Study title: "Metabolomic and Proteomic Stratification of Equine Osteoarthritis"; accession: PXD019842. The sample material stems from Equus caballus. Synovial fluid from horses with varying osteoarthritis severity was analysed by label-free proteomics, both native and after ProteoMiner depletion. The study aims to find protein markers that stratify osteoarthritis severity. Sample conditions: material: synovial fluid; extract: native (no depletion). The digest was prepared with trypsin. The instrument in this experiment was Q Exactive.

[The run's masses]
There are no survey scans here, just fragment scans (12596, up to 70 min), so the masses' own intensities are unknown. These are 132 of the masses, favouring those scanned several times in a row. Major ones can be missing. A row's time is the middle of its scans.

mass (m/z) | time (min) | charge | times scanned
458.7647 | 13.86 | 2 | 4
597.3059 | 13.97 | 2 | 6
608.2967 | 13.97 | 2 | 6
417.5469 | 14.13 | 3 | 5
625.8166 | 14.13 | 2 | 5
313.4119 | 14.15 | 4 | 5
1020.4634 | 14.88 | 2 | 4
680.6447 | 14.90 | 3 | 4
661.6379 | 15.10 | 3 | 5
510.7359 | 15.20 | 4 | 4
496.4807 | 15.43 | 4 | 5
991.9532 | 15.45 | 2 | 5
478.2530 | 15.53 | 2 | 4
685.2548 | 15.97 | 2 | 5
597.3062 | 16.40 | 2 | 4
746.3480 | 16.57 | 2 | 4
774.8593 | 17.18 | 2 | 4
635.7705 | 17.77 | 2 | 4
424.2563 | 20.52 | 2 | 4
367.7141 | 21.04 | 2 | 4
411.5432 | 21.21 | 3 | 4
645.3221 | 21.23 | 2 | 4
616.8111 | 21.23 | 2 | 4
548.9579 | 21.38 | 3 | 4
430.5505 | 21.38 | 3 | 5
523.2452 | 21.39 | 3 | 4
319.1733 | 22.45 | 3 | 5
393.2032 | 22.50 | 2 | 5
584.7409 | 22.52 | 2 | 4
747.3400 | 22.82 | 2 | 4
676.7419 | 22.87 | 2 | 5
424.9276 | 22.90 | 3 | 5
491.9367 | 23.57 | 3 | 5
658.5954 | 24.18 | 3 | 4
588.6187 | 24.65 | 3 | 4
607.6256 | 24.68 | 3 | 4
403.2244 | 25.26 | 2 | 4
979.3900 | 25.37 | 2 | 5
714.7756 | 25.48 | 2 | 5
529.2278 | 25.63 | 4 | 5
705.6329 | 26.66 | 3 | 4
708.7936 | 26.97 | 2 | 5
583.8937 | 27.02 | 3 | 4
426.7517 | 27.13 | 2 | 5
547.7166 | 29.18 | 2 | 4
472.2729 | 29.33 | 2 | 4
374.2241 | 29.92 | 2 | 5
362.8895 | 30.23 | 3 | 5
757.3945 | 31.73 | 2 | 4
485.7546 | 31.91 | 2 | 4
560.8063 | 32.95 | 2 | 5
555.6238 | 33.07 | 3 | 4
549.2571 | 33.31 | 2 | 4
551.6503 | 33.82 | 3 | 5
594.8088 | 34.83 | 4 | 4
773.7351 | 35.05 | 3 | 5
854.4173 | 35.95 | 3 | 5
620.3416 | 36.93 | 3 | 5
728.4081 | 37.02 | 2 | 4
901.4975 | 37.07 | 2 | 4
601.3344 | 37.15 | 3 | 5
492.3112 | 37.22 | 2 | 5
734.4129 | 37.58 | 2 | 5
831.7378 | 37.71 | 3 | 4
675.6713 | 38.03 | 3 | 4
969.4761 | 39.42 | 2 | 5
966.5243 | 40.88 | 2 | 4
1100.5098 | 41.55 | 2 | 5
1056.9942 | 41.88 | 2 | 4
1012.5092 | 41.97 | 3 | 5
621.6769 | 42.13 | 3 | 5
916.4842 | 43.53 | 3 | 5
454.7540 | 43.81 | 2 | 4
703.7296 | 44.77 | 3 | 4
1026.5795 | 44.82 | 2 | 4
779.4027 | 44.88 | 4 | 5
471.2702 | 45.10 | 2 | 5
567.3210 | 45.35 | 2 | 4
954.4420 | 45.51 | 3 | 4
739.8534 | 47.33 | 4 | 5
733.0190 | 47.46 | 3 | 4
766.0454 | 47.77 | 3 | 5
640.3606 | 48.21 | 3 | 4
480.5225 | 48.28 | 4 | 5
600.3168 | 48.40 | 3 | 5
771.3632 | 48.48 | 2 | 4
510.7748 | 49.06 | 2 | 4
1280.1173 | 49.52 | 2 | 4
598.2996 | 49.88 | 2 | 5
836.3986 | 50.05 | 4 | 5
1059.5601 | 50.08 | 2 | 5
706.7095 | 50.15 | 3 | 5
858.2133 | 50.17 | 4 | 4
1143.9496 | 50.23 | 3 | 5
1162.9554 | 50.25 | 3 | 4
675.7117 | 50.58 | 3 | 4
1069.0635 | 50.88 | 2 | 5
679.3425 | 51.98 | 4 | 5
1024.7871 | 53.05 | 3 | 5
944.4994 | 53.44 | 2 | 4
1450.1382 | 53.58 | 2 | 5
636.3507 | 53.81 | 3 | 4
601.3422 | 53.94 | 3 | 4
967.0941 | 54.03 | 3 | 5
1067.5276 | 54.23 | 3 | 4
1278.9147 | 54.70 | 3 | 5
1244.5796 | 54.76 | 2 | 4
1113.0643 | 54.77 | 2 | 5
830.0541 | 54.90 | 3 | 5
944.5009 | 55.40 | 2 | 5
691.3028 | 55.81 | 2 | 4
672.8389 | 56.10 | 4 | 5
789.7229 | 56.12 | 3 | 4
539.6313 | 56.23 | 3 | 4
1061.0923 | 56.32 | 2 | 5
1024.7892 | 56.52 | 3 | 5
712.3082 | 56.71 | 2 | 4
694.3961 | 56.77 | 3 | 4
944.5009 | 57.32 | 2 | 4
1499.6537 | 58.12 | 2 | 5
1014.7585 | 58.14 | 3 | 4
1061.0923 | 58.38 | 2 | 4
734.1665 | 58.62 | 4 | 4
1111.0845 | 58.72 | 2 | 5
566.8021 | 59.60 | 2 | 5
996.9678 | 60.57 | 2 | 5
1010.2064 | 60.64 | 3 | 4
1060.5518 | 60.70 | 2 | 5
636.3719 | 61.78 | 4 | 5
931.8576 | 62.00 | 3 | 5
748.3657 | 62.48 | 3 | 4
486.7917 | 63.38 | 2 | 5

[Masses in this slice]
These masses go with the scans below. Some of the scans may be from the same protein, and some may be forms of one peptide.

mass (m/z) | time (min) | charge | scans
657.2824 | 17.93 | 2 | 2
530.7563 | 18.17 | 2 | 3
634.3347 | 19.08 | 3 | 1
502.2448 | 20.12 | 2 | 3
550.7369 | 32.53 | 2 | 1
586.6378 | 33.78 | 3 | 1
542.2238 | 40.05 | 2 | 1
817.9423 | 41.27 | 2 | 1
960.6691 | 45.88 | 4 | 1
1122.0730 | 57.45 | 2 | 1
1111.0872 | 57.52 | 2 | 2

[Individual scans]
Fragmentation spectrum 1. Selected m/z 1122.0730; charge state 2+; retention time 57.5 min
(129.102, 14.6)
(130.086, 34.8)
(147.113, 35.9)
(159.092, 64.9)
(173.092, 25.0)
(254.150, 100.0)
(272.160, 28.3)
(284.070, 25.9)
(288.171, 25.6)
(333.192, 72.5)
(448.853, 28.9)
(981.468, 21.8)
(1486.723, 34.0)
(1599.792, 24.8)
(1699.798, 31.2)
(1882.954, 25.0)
Assignment: ATVVC(+57.02)LISDFSPSGLEVIWK with a sodium ion in place of a proton (+21.982 Da) (unlocalised)
How sure: 40%
Other candidates: none
Fragment ions: y1 at 147.113, y2 at 333.192, y13 at 1486.723, y14 at 1599.792, b2 at 173.092, b3 at 272.160, b9 at 981.468, y1-H2O at 129.102, y1-NH3 at 130.086, b3-H2O at 254.150, Imm-W at 159.092

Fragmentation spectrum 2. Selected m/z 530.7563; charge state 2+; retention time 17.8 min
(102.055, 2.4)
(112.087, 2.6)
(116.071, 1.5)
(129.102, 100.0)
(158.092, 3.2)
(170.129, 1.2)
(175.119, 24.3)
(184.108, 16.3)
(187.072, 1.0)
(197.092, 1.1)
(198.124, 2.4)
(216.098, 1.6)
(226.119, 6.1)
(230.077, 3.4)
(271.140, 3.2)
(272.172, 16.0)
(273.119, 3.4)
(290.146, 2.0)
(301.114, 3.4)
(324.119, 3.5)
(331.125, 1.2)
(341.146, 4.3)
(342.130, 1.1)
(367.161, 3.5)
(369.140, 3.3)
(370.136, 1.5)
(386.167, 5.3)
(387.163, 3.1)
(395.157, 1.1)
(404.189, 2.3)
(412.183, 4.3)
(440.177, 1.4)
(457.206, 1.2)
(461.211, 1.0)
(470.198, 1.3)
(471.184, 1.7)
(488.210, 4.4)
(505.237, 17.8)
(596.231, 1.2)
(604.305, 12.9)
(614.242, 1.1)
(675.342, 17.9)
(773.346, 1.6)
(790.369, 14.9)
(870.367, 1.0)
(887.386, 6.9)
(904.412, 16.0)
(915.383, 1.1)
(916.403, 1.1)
Assignment: (+57.02)-VNDAVTNDR
How sure: 85%
Other candidates: none
Fragment ions: y1 at 175.119, y2 at 290.146, y3 at 404.189, y4 at 505.237, y5 at 604.305, y6 at 675.342, y7 at 790.369, y8 at 904.412, b2 at 271.140, b3 at 386.167, b4 at 457.206, y1-NH3 at 158.092, y2-NH3 at 273.119, y3-NH3 at 387.163, y4-NH3 at 488.210, y7-NH3 at 773.346, y8-NH3 at 887.386, b3-NH3 at 369.140, b4-NH3 at 440.177, a1 at 129.102, int DA at 187.072, int TN at 216.098, int ND at 230.077, int NDA at 301.114, int TND at 331.125, Imm-R-NH3 at 112.087

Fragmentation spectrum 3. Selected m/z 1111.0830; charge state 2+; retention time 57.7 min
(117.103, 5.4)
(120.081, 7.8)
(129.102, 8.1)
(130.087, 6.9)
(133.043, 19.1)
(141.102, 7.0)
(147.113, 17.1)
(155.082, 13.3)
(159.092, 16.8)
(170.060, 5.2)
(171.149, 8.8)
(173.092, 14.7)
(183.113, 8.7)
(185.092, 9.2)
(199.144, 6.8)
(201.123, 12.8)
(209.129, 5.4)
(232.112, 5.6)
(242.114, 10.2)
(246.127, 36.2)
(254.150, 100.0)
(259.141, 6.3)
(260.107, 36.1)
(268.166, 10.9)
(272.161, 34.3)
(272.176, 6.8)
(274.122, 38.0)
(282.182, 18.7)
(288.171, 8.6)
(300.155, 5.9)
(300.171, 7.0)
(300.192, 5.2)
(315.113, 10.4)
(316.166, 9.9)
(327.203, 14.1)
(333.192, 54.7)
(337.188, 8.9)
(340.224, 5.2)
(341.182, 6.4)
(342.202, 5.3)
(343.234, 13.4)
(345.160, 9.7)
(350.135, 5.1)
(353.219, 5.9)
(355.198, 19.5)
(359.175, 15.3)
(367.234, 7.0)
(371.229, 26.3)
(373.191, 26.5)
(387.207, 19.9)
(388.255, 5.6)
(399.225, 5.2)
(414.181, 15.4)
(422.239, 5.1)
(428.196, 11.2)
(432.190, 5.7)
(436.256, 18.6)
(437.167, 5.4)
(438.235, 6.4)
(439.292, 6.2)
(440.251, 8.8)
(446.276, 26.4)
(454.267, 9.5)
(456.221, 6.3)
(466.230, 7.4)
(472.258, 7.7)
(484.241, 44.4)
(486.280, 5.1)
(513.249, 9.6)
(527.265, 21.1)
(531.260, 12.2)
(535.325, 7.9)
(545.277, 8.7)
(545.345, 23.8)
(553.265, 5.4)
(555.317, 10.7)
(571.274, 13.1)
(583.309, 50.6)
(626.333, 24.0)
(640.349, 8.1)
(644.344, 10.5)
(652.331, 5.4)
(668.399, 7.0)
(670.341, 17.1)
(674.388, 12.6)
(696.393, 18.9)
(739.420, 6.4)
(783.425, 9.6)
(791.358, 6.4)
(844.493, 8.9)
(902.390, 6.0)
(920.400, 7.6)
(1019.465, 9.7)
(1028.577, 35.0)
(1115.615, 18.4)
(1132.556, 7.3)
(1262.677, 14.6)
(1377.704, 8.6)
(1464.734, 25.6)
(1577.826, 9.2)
Assignment: ATVVC(+57.02)LISDFSPSGLEVIWK
How sure: 99%
Other candidates: none
Fragment ions: y1 at 147.113, y2 at 333.192, y3 at 446.276, y4 at 545.345, y5 at 674.388, y7 at 844.493, y9 at 1028.577, y10 at 1115.615, y11 at 1262.677, y12 at 1377.704, y13 at 1464.734, y14 at 1577.826, b2 at 173.092, b3 at 272.161, b4 at 371.229, b5 at 531.260, b6 at 644.344, y1-H2O at 129.102, y1-NH3 at 130.087, y2-NH3 at 316.166, b2-H2O at 155.082, b3-H2O at 254.150, b4-H2O at 353.219, b5-H2O at 513.249, b6-H2O at 626.333, b7-H2O at 739.420, a4 at 343.234, int PSG at 242.114, int TVV-H2O at 282.182, int GLE at 300.155, int TVV at 300.192, int LEV at 342.202, int SDF at 350.135, int PSGL at 355.198, int VVC(+57.02) at 359.175, int VC(+57.02)L at 373.191, int C(+57.02)LI at 387.207, int GLEV at 399.225, int SDFS at 437.167, int VVC(+57.02)L at 472.258, int PSGLE at 484.241, int PSGLEV at 583.309, Imm-F at 120.081, Imm-C(cam) at 133.043, Imm-W at 159.092

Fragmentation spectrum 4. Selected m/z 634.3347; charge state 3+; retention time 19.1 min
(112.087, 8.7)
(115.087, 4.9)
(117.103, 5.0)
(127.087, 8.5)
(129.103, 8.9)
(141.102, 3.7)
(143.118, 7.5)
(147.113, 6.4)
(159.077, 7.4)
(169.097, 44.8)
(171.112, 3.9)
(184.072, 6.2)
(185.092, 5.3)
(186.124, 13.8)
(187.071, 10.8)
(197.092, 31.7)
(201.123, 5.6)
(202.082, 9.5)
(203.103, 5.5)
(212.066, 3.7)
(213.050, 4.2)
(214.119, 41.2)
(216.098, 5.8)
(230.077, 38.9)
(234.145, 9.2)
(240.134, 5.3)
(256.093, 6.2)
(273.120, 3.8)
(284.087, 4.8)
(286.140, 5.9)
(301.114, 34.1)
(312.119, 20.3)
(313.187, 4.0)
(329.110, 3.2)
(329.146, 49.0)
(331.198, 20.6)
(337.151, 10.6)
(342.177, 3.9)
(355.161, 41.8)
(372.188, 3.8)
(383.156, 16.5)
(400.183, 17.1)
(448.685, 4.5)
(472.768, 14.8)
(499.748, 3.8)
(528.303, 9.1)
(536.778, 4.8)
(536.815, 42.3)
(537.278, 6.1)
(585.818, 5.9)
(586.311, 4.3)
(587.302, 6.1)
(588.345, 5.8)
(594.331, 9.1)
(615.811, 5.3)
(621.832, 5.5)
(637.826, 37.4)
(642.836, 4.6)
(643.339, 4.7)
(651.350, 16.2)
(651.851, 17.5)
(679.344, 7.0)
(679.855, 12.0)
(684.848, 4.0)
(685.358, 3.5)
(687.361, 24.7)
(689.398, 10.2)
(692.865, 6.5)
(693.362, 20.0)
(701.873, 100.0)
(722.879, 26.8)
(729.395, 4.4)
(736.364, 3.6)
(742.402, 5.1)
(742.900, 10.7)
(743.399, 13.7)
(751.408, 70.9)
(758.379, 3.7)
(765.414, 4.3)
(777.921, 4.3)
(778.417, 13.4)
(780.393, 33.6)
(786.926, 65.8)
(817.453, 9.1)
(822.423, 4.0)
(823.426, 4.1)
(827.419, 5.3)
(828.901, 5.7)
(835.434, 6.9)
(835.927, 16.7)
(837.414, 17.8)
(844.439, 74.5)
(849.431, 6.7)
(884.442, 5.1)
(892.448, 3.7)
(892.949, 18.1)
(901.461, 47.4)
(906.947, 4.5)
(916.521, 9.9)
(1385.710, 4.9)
Assignment: VNDAVTNDRVQTTRPSK
How sure: 99%
Other candidates: none
Fragment ions: y1 at 147.113, y2 at 234.145, y3 at 331.198, y5 at 588.345, y6 at 689.398, y7 at 817.453, y8 at 916.521, y9^2+ at 536.815, y10^2+ at 594.331, y11^2+ at 651.350, y12^2+ at 701.873, y13^2+ at 751.408, y14^2+ at 786.926, y15^2+ at 844.439, y16^2+ at 901.461, b2 at 214.119, b3 at 329.146, b4 at 400.183, y1-H2O at 129.103, y3-H2O at 313.187, y9-NH3^2+ at 528.303, y10-NH3^2+ at 585.818, y11-NH3^2+ at 642.836, y12-NH3 at 1385.710, y12-H2O^2+ at 692.865, y12-NH3^2+ at 693.362, y13-H2O^2+ at 742.402, y13-NH3^2+ at 742.900, y14-H2O^2+ at 777.921, y14-NH3^2+ at 778.417, y15-H2O^2+ at 835.434, y15-NH3^2+ at 835.927, y16-H2O^2+ at 892.448, y16-NH3^2+ at 892.949, b2-NH3 at 197.092, b3-NH3 at 312.119, b4-NH3 at 383.156, a2 at 186.124, a4 at 372.188, int AV-CO at 143.118, int DA-CO at 159.077, int AV at 171.112, int PS at 185.092, int DA at 187.071, int VT at 201.123, int ND-CO at 202.082, int TT at 203.103, int TN at 216.098, int ND at 230.077, int DAV at 286.140, int NDA at 301.114, Imm-R-NH3 at 112.087, y11-NH3^2+ isotope at 643.339, y11^2+ isotope at 651.851, y13-NH3^2+ isotope at 743.399

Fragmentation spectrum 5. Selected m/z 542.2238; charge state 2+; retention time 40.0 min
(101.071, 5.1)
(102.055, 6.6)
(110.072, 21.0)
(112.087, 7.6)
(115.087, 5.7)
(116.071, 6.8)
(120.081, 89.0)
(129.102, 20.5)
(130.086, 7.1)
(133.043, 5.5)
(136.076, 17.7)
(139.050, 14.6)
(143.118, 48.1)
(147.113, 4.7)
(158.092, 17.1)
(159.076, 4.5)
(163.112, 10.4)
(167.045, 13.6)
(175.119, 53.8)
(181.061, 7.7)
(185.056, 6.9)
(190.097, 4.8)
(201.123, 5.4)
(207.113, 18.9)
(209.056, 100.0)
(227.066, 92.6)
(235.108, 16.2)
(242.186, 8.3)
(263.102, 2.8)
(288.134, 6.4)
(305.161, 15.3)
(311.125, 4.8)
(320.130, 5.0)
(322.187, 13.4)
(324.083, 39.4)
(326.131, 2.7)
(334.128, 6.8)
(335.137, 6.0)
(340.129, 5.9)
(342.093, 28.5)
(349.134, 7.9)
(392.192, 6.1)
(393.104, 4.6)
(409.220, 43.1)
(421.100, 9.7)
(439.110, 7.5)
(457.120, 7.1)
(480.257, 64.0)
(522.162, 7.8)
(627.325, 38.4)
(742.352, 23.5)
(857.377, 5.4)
Assignment: EN(-17.03)DDFASFR
How sure: 75%
Other candidates: none
Fragment ions: y1 at 175.119, y2 at 322.187, y3 at 409.220, y4 at 480.257, y5 at 627.325, y6 at 742.352, y7 at 857.377, b2 at 227.066, b3 at 342.093, b4 at 457.120, y1-NH3 at 158.092, y2-NH3 at 305.161, y3-NH3 at 392.192, b2-H2O at 209.056, b3-H2O at 324.083, b4-H2O at 439.110, a1 at 102.055, int AS at 159.076, int SF-CO at 207.113, int SF at 235.108, int DF at 263.102, Imm-R-NH3 at 112.087, Imm-F at 120.081

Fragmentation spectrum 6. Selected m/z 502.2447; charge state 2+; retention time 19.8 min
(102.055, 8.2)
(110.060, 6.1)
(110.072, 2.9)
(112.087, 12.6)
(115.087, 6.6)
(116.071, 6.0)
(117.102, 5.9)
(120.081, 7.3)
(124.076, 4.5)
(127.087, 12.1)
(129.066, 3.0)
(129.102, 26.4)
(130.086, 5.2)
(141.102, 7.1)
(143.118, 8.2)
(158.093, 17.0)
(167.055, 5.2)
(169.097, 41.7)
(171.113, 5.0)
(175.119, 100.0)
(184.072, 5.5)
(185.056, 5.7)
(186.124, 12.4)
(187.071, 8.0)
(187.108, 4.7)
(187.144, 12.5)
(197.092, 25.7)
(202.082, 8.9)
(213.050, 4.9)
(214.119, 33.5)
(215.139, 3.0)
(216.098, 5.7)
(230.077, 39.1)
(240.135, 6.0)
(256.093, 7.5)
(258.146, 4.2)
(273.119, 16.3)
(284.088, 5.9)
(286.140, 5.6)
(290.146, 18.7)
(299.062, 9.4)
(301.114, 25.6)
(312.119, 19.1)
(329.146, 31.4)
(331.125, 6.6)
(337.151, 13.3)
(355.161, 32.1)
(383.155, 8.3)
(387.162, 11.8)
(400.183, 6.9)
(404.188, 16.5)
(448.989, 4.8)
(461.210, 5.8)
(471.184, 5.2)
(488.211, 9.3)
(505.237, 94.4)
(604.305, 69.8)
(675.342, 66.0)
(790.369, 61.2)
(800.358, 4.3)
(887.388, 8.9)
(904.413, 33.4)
Against scan 2, the neutral mass is about 57.02 Da lighter. The peaks in common include that scan's y1, y2, y3, y4, y5, y6, y7 and y8. Moved by the same mass: that scan's b2 to 214.119, b3 to 329.146, b4 to 400.183.
Assignment: VNDAVTNDR
How sure: 99%
Other candidates: none
Fragment ions: y1 at 175.119, y2 at 290.146, y3 at 404.188, y4 at 505.237, y5 at 604.305, y6 at 675.342, y7 at 790.369, y8 at 904.413, b2 at 214.119, b3 at 329.146, b4 at 400.183, y1-NH3 at 158.093, y2-NH3 at 273.119, y3-NH3 at 387.162, y4-NH3 at 488.211, y8-NH3 at 887.388, b2-NH3 at 197.092, b3-NH3 at 312.119, b4-NH3 at 383.155, a2 at 186.124, int AV-CO at 143.118, int AV at 171.113, int DA at 187.071, int ND-CO at 202.082, int TN at 216.098, int ND at 230.077, int DAV at 286.140, int NDA at 301.114, int TND at 331.125, Imm-R-NH3 at 112.087

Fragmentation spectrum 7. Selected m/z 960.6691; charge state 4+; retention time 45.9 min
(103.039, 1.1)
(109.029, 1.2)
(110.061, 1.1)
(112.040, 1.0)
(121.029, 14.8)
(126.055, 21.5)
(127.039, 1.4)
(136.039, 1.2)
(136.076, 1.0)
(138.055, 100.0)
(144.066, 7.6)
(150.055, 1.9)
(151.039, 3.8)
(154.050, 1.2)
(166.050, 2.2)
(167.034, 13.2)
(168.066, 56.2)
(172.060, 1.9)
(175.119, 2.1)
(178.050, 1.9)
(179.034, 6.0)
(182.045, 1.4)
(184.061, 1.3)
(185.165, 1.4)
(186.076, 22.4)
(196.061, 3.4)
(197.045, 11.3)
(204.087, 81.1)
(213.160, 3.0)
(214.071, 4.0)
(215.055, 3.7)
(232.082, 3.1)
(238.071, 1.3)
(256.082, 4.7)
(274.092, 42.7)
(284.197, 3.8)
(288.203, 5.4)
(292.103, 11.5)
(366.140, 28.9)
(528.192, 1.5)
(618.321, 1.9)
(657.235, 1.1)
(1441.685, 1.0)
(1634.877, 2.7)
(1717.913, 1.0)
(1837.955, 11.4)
Assignment: VLAITYLN(+2204.77)ESQDLR
How sure: 90%
Other candidates: none
Fragment ions: y1 at 175.119, y2 at 288.203, y5 at 618.321, b2 at 213.160, b3 at 284.197, a2 at 185.165, ox HexNAc fragment at 138.055, ox HexNAc fragment at 144.066, ox HexNAc-2H2O at 168.066, ox HexNAc-H2O at 186.076, ox HexNAc at 204.087, ox NeuAc-H2O at 274.092, ox NeuAc at 292.103, ox HexHexNAc at 366.140, ox Hex2HexNAc at 528.192, ox HexHexNAcNeuAc at 657.235, Y0 at 1634.877, Y1 at 1837.955, Imm-Y at 136.076

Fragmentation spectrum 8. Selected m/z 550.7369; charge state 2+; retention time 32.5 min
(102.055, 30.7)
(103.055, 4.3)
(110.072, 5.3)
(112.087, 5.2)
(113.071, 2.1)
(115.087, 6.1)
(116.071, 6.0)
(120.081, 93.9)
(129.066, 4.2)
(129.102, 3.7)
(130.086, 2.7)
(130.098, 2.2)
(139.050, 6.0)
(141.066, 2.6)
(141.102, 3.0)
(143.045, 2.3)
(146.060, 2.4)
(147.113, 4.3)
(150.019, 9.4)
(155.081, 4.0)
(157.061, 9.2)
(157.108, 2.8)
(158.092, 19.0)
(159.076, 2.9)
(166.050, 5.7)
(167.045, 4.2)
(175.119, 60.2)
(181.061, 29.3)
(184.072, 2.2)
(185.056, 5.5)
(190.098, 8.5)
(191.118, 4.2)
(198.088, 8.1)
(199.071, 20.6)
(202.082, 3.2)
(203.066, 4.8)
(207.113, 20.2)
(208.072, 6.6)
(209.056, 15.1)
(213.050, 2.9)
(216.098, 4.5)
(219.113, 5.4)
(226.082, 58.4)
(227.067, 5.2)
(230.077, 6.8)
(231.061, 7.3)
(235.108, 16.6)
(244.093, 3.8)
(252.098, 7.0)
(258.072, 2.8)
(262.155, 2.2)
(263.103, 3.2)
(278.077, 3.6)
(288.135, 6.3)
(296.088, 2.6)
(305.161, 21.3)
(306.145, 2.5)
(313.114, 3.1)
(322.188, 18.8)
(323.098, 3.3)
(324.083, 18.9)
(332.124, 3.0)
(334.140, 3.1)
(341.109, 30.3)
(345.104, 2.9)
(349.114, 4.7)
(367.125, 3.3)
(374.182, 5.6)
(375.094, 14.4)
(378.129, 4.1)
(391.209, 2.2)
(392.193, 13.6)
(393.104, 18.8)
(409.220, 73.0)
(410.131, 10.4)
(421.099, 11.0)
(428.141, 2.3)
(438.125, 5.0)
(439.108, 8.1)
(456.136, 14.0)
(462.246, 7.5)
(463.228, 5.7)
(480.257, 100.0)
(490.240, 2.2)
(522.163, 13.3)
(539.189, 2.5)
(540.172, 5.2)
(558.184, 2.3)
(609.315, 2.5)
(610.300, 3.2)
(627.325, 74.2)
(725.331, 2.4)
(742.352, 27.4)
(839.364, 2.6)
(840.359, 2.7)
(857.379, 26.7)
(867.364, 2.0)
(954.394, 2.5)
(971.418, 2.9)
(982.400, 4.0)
Assignment: ENDDFASFR
How sure: 99%
Other candidates: none
Fragment ions: y1 at 175.119, y2 at 322.188, y3 at 409.220, y4 at 480.257, y5 at 627.325, y6 at 742.352, y7 at 857.379, y8 at 971.418, b2 at 244.093, y1-H2O at 157.108, y1-NH3 at 158.092, y2-NH3 at 305.161, y3-H2O at 391.209, y3-NH3 at 392.193, y4-H2O at 462.246, y4-NH3 at 463.228, y5-H2O at 609.315, y5-NH3 at 610.300, y6-NH3 at 725.331, y7-H2O at 839.364, y7-NH3 at 840.359, y8-NH3 at 954.394, b2-H2O at 226.082, b2-NH3 at 227.067, b3-H2O at 341.109, b4-H2O at 456.136, a1 at 102.055, a2 at 216.098, int AS-H2O at 141.066, int AS at 159.076, int FA-CO at 191.118, int ND-CO at 202.082, int DD-CO at 203.066, int SF-CO at 207.113, int FA at 219.113, int ND at 230.077, int DD at 231.061, int SF at 235.108, int DF at 263.103, int FAS-H2O at 288.135, int FAS at 306.145, int DFA at 334.140, int NDD at 345.104, int DDF at 378.129, Imm-R-NH3 at 112.087, Imm-F at 120.081

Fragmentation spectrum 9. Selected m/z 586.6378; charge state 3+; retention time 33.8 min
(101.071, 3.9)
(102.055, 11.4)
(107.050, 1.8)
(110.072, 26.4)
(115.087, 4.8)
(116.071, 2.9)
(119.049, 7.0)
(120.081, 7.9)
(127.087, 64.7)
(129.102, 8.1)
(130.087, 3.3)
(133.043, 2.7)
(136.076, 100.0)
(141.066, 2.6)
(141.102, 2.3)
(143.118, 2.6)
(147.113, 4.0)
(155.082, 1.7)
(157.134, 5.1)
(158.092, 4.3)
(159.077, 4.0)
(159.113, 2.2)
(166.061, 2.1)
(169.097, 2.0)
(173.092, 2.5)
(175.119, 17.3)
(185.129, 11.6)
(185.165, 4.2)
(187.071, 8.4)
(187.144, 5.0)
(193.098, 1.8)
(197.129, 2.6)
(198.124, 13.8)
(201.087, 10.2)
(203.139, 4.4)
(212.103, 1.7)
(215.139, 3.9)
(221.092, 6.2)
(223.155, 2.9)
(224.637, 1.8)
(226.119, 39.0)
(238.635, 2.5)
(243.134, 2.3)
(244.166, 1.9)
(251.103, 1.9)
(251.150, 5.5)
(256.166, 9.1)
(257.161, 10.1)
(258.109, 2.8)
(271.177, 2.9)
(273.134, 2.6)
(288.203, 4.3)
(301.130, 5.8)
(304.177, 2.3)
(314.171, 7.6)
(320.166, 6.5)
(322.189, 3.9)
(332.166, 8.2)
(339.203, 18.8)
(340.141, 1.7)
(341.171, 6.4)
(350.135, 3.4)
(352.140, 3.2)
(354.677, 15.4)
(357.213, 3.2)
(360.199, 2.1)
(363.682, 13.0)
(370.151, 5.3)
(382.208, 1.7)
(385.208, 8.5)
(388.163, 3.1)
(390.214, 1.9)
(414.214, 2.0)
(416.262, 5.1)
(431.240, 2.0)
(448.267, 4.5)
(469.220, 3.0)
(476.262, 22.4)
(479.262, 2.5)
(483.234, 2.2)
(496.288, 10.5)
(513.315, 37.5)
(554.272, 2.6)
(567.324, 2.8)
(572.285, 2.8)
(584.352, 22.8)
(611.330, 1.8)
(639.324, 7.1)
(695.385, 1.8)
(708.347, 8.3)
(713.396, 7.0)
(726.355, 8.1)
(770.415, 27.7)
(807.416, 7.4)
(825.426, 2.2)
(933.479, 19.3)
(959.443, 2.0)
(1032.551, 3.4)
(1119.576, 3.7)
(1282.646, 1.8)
Assignment: no peptide assigned

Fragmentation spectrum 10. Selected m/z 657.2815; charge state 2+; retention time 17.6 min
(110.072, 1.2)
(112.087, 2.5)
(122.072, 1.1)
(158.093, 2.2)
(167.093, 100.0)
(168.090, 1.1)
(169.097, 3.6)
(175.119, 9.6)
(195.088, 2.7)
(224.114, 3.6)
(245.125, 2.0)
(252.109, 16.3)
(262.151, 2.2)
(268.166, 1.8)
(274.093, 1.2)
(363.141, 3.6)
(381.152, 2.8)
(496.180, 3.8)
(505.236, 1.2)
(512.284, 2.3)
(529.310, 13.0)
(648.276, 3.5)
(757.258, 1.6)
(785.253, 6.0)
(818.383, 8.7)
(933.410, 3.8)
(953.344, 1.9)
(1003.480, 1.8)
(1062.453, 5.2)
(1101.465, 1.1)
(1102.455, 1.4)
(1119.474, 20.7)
Assignment: H(+57.02)GEDC(+57.02)EPAVSR
How sure: 75%
Other candidates: (+57.02)-HGEDC(+57.02)EPAVSR [15%]
Fragment ions, assuming the first: y1 at 175.119, y2 at 262.151, y5 at 529.310, y7 at 818.383, y8 at 933.410, y9 at 1062.453, y10 at 1119.474, b2 at 252.109, b3 at 381.152, b4 at 496.180, b6 at 785.253, b8 at 953.344, y1-NH3 at 158.093, y2-NH3 at 245.125, y5-NH3 at 512.284, y10-H2O at 1101.465, y10-NH3 at 1102.455, b3-H2O at 363.141, a1 at 167.093, a2 at 224.114, a6 at 757.258, prec-H2O^2+ at 648.276, int PA at 169.097, int PAV at 268.166, Imm-H at 110.072, Imm-R-NH3 at 112.087

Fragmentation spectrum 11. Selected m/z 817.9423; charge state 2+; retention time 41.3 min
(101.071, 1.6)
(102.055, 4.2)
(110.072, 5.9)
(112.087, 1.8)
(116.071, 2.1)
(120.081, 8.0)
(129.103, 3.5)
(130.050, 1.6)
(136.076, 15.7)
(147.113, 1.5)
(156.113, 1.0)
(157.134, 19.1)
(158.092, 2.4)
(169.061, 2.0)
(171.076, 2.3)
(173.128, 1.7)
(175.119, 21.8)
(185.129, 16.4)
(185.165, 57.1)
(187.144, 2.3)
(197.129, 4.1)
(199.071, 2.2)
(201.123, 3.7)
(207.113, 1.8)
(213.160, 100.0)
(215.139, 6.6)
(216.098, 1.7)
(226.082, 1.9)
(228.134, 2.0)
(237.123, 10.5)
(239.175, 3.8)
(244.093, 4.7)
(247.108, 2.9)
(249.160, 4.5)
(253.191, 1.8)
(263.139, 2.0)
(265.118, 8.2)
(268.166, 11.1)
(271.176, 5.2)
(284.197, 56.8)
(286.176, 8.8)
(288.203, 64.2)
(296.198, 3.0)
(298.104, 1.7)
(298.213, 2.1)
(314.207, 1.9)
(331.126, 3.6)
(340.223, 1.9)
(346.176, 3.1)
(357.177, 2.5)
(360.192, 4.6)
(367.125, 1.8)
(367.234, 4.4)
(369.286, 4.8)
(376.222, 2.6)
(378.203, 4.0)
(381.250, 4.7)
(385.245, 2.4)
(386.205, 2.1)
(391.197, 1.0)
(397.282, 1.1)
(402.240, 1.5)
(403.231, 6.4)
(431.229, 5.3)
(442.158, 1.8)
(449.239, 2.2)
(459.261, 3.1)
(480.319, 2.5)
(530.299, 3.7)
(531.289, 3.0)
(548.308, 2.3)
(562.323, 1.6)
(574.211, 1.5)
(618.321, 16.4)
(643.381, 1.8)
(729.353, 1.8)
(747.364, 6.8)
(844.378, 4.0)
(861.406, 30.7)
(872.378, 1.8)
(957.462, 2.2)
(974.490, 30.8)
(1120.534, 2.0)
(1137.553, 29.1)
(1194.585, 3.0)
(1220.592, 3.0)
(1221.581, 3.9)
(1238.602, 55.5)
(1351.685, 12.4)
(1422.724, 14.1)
Assignment: VLAITYLNESQDLR
How sure: 99%
Other candidates: none
Fragment ions: y1 at 175.119, y2 at 288.203, y3 at 403.231, y4 at 531.289, y5 at 618.321, y6 at 747.364, y7 at 861.406, y8 at 974.490, y9 at 1137.553, y10 at 1238.602, y11 at 1351.685, y12 at 1422.724, b2 at 213.160, b3 at 284.197, b4 at 397.282, y1-NH3 at 158.092, y2-NH3 at 271.176, y3-NH3 at 386.205, y6-H2O at 729.353, y7-NH3 at 844.378, y8-NH3 at 957.462, y9-NH3 at 1120.534, y10-H2O at 1220.592, y10-NH3 at 1221.581, b5-H2O at 480.319, b6-H2O at 643.381, a2 at 185.165, a4 at 369.286, int LA-CO at 157.134, int LA at 185.129, int IT-CO at 187.144, int IT-H2O at 197.129, int IT at 215.139, int SQ at 216.098, int NE-H2O at 226.082, int LN at 228.134, int TY-CO at 237.123, int NE at 244.093, int TY-H2O at 247.108, int TY at 265.118, int AIT-H2O at 268.166, int AIT at 286.176, int LAI at 298.213, int NES at 331.126, int LNE at 357.177, int ITY-H2O at 360.192, int ITY at 378.203, int YLN at 391.197, int AITY at 449.239, Imm-Q at 101.071, Imm-E at 102.055, Imm-R-NH3 at 112.087, Imm-Y at 136.076

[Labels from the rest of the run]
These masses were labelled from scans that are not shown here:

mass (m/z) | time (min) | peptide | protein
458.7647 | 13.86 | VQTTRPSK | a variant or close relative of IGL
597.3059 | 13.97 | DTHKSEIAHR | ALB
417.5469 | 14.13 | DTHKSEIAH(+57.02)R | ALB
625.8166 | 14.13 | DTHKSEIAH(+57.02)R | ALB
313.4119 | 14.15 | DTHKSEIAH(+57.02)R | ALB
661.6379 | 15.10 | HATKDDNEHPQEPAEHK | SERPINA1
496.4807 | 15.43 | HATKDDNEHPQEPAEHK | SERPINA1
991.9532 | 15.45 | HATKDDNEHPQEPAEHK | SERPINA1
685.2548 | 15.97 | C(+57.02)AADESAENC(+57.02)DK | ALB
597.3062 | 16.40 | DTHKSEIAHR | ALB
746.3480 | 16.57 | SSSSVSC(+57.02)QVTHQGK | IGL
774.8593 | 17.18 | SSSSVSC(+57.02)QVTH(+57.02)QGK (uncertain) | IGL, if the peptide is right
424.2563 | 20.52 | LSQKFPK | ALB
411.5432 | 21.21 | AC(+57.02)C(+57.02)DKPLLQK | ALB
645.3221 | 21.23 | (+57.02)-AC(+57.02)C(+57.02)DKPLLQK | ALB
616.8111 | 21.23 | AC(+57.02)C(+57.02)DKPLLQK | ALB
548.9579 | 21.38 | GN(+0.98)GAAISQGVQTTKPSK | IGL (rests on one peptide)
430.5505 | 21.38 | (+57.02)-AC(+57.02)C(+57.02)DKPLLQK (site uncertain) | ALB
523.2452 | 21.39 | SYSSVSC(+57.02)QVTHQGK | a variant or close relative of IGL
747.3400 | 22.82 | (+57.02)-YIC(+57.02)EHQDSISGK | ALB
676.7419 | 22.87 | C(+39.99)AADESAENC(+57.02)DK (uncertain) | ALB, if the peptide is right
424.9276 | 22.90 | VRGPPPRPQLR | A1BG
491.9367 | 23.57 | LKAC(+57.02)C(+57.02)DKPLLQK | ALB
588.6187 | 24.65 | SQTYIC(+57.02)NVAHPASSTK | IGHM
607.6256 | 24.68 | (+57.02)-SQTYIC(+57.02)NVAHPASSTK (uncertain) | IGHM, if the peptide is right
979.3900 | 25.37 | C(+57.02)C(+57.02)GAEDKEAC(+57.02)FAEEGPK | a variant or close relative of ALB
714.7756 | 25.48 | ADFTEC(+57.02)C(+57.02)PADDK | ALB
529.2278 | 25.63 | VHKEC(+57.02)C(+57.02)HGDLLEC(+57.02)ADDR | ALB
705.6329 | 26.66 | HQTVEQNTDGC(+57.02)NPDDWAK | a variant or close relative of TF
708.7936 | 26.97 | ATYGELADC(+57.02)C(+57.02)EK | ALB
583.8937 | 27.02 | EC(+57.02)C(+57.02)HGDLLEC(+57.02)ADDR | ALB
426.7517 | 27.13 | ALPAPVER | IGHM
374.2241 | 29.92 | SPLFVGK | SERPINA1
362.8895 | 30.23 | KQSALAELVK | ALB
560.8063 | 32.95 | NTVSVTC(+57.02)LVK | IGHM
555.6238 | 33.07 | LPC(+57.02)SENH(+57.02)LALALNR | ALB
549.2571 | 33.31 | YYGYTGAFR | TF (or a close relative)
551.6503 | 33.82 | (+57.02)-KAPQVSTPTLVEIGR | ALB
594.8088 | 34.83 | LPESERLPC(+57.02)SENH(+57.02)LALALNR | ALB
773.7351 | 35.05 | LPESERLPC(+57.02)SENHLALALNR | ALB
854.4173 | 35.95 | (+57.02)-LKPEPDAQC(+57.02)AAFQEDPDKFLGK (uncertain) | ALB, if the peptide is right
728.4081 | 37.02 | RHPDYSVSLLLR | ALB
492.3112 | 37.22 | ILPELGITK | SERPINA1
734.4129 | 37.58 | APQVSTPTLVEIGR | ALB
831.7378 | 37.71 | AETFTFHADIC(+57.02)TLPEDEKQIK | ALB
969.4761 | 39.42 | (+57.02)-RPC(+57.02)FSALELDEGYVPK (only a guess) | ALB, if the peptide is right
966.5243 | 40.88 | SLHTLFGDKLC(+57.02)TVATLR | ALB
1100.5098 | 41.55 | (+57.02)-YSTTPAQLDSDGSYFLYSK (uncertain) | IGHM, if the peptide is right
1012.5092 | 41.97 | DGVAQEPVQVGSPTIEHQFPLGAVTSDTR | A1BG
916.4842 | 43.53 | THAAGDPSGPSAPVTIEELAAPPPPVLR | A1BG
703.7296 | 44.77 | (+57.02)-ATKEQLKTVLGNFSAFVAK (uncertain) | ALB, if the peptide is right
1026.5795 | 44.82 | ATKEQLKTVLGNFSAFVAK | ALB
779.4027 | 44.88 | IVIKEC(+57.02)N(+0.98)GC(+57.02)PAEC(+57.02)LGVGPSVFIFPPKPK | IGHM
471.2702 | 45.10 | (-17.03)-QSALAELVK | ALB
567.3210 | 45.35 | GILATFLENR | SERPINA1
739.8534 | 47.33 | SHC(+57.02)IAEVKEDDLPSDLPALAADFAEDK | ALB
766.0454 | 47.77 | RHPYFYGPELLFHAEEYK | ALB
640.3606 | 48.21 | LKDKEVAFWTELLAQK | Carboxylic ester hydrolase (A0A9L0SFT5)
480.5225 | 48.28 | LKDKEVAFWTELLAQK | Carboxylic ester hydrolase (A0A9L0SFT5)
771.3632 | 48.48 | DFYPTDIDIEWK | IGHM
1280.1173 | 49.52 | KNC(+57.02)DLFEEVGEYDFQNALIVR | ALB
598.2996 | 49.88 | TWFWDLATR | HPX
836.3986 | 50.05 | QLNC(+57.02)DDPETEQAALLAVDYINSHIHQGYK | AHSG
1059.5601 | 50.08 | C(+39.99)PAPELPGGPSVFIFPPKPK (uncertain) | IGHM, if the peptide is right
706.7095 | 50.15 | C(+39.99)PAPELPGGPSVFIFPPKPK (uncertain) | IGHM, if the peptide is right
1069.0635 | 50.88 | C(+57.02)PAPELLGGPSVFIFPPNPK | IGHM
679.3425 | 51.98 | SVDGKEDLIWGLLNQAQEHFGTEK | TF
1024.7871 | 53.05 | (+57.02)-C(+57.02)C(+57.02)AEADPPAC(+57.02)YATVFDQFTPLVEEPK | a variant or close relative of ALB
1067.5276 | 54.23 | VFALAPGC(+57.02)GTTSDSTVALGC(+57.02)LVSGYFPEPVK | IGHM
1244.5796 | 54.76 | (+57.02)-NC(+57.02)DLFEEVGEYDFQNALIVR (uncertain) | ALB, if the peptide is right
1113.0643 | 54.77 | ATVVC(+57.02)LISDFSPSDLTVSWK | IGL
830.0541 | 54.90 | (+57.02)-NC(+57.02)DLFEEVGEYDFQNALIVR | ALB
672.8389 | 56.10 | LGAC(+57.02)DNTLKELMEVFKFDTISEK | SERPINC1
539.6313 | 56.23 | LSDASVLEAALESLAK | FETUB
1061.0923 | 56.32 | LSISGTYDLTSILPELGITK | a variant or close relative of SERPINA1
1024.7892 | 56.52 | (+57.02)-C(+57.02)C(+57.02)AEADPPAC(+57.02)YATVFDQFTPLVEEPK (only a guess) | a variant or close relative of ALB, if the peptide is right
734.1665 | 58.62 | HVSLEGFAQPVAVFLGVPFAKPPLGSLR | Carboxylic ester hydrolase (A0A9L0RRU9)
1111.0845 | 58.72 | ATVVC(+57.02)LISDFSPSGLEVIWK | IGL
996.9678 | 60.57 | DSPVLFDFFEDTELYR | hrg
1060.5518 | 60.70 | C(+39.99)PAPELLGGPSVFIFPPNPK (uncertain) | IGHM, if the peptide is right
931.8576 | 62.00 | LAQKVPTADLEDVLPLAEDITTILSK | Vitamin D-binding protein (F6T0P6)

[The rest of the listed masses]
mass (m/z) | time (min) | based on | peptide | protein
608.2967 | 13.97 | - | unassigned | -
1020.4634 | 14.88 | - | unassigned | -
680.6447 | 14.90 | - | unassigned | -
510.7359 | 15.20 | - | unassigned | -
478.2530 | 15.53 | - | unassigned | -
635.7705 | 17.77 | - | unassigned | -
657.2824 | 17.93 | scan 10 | H(+57.02)GEDC(+57.02)EPAVSR (site uncertain) | hrg
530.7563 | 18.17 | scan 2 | (+57.02)-VNDAVTNDR | a variant or close relative of IGL
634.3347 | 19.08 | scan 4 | VNDAVTNDRVQTTRPSK | a variant or close relative of IGL
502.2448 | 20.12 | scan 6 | VNDAVTNDR | a variant or close relative of IGL
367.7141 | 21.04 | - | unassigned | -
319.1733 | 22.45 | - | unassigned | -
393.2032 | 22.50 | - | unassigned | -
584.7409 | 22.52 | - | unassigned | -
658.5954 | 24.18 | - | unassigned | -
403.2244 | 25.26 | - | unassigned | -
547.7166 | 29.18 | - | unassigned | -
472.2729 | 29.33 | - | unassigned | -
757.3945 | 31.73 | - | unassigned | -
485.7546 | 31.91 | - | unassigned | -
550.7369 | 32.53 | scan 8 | ENDDFASFR | hrg
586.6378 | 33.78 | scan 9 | unassigned | -
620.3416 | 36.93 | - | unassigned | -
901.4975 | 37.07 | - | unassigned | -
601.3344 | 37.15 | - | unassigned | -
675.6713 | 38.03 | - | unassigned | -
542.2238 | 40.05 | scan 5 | EN(-17.03)DDFASFR (uncertain) | hrg, if the peptide is right
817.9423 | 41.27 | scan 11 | VLAITYLNESQDLR | hrg
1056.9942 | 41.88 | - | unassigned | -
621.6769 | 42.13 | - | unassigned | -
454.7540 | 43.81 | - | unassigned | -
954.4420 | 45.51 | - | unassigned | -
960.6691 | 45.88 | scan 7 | VLAITYLN(+2204.77)ESQDLR | hrg
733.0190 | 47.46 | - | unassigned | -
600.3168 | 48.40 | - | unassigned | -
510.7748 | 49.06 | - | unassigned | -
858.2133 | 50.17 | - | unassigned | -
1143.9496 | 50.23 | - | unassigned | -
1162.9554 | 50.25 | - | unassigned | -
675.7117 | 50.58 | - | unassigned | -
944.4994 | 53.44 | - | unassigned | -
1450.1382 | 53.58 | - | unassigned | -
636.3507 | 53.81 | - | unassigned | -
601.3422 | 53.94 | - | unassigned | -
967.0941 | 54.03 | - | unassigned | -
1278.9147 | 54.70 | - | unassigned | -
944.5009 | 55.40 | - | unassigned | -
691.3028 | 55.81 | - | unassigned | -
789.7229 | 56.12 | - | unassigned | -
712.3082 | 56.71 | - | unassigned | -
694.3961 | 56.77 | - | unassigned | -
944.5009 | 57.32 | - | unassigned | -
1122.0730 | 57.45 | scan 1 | ATVVC(+57.02)LISDFSPSGLEVIWK + a sodium ion in place of a proton (+21.982 Da) (site open) (only a guess) | IGL, if the peptide is right
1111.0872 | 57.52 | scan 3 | ATVVC(+57.02)LISDFSPSGLEVIWK | IGL
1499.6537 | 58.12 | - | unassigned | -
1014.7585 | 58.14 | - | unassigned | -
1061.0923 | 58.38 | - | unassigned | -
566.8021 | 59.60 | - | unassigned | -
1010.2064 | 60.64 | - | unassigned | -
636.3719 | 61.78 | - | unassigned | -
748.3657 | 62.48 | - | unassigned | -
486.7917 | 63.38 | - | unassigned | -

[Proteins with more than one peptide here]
- Scans 2, 3, 4 and 6: 3 peptides of Immmunoglobulin lambda light chain variable region (IGL, A0A0A1E6K4) or of its close relatives. Scan 1 may belong here too.
- Scans 7, 8, 10 and 11: 3 peptides of Histidine-rich glycoprotein (hrg, A0A915VF08). These scans cover residues 88-98, 110-123 and 171-179 of its 509 residues. Scan 5 may belong here too.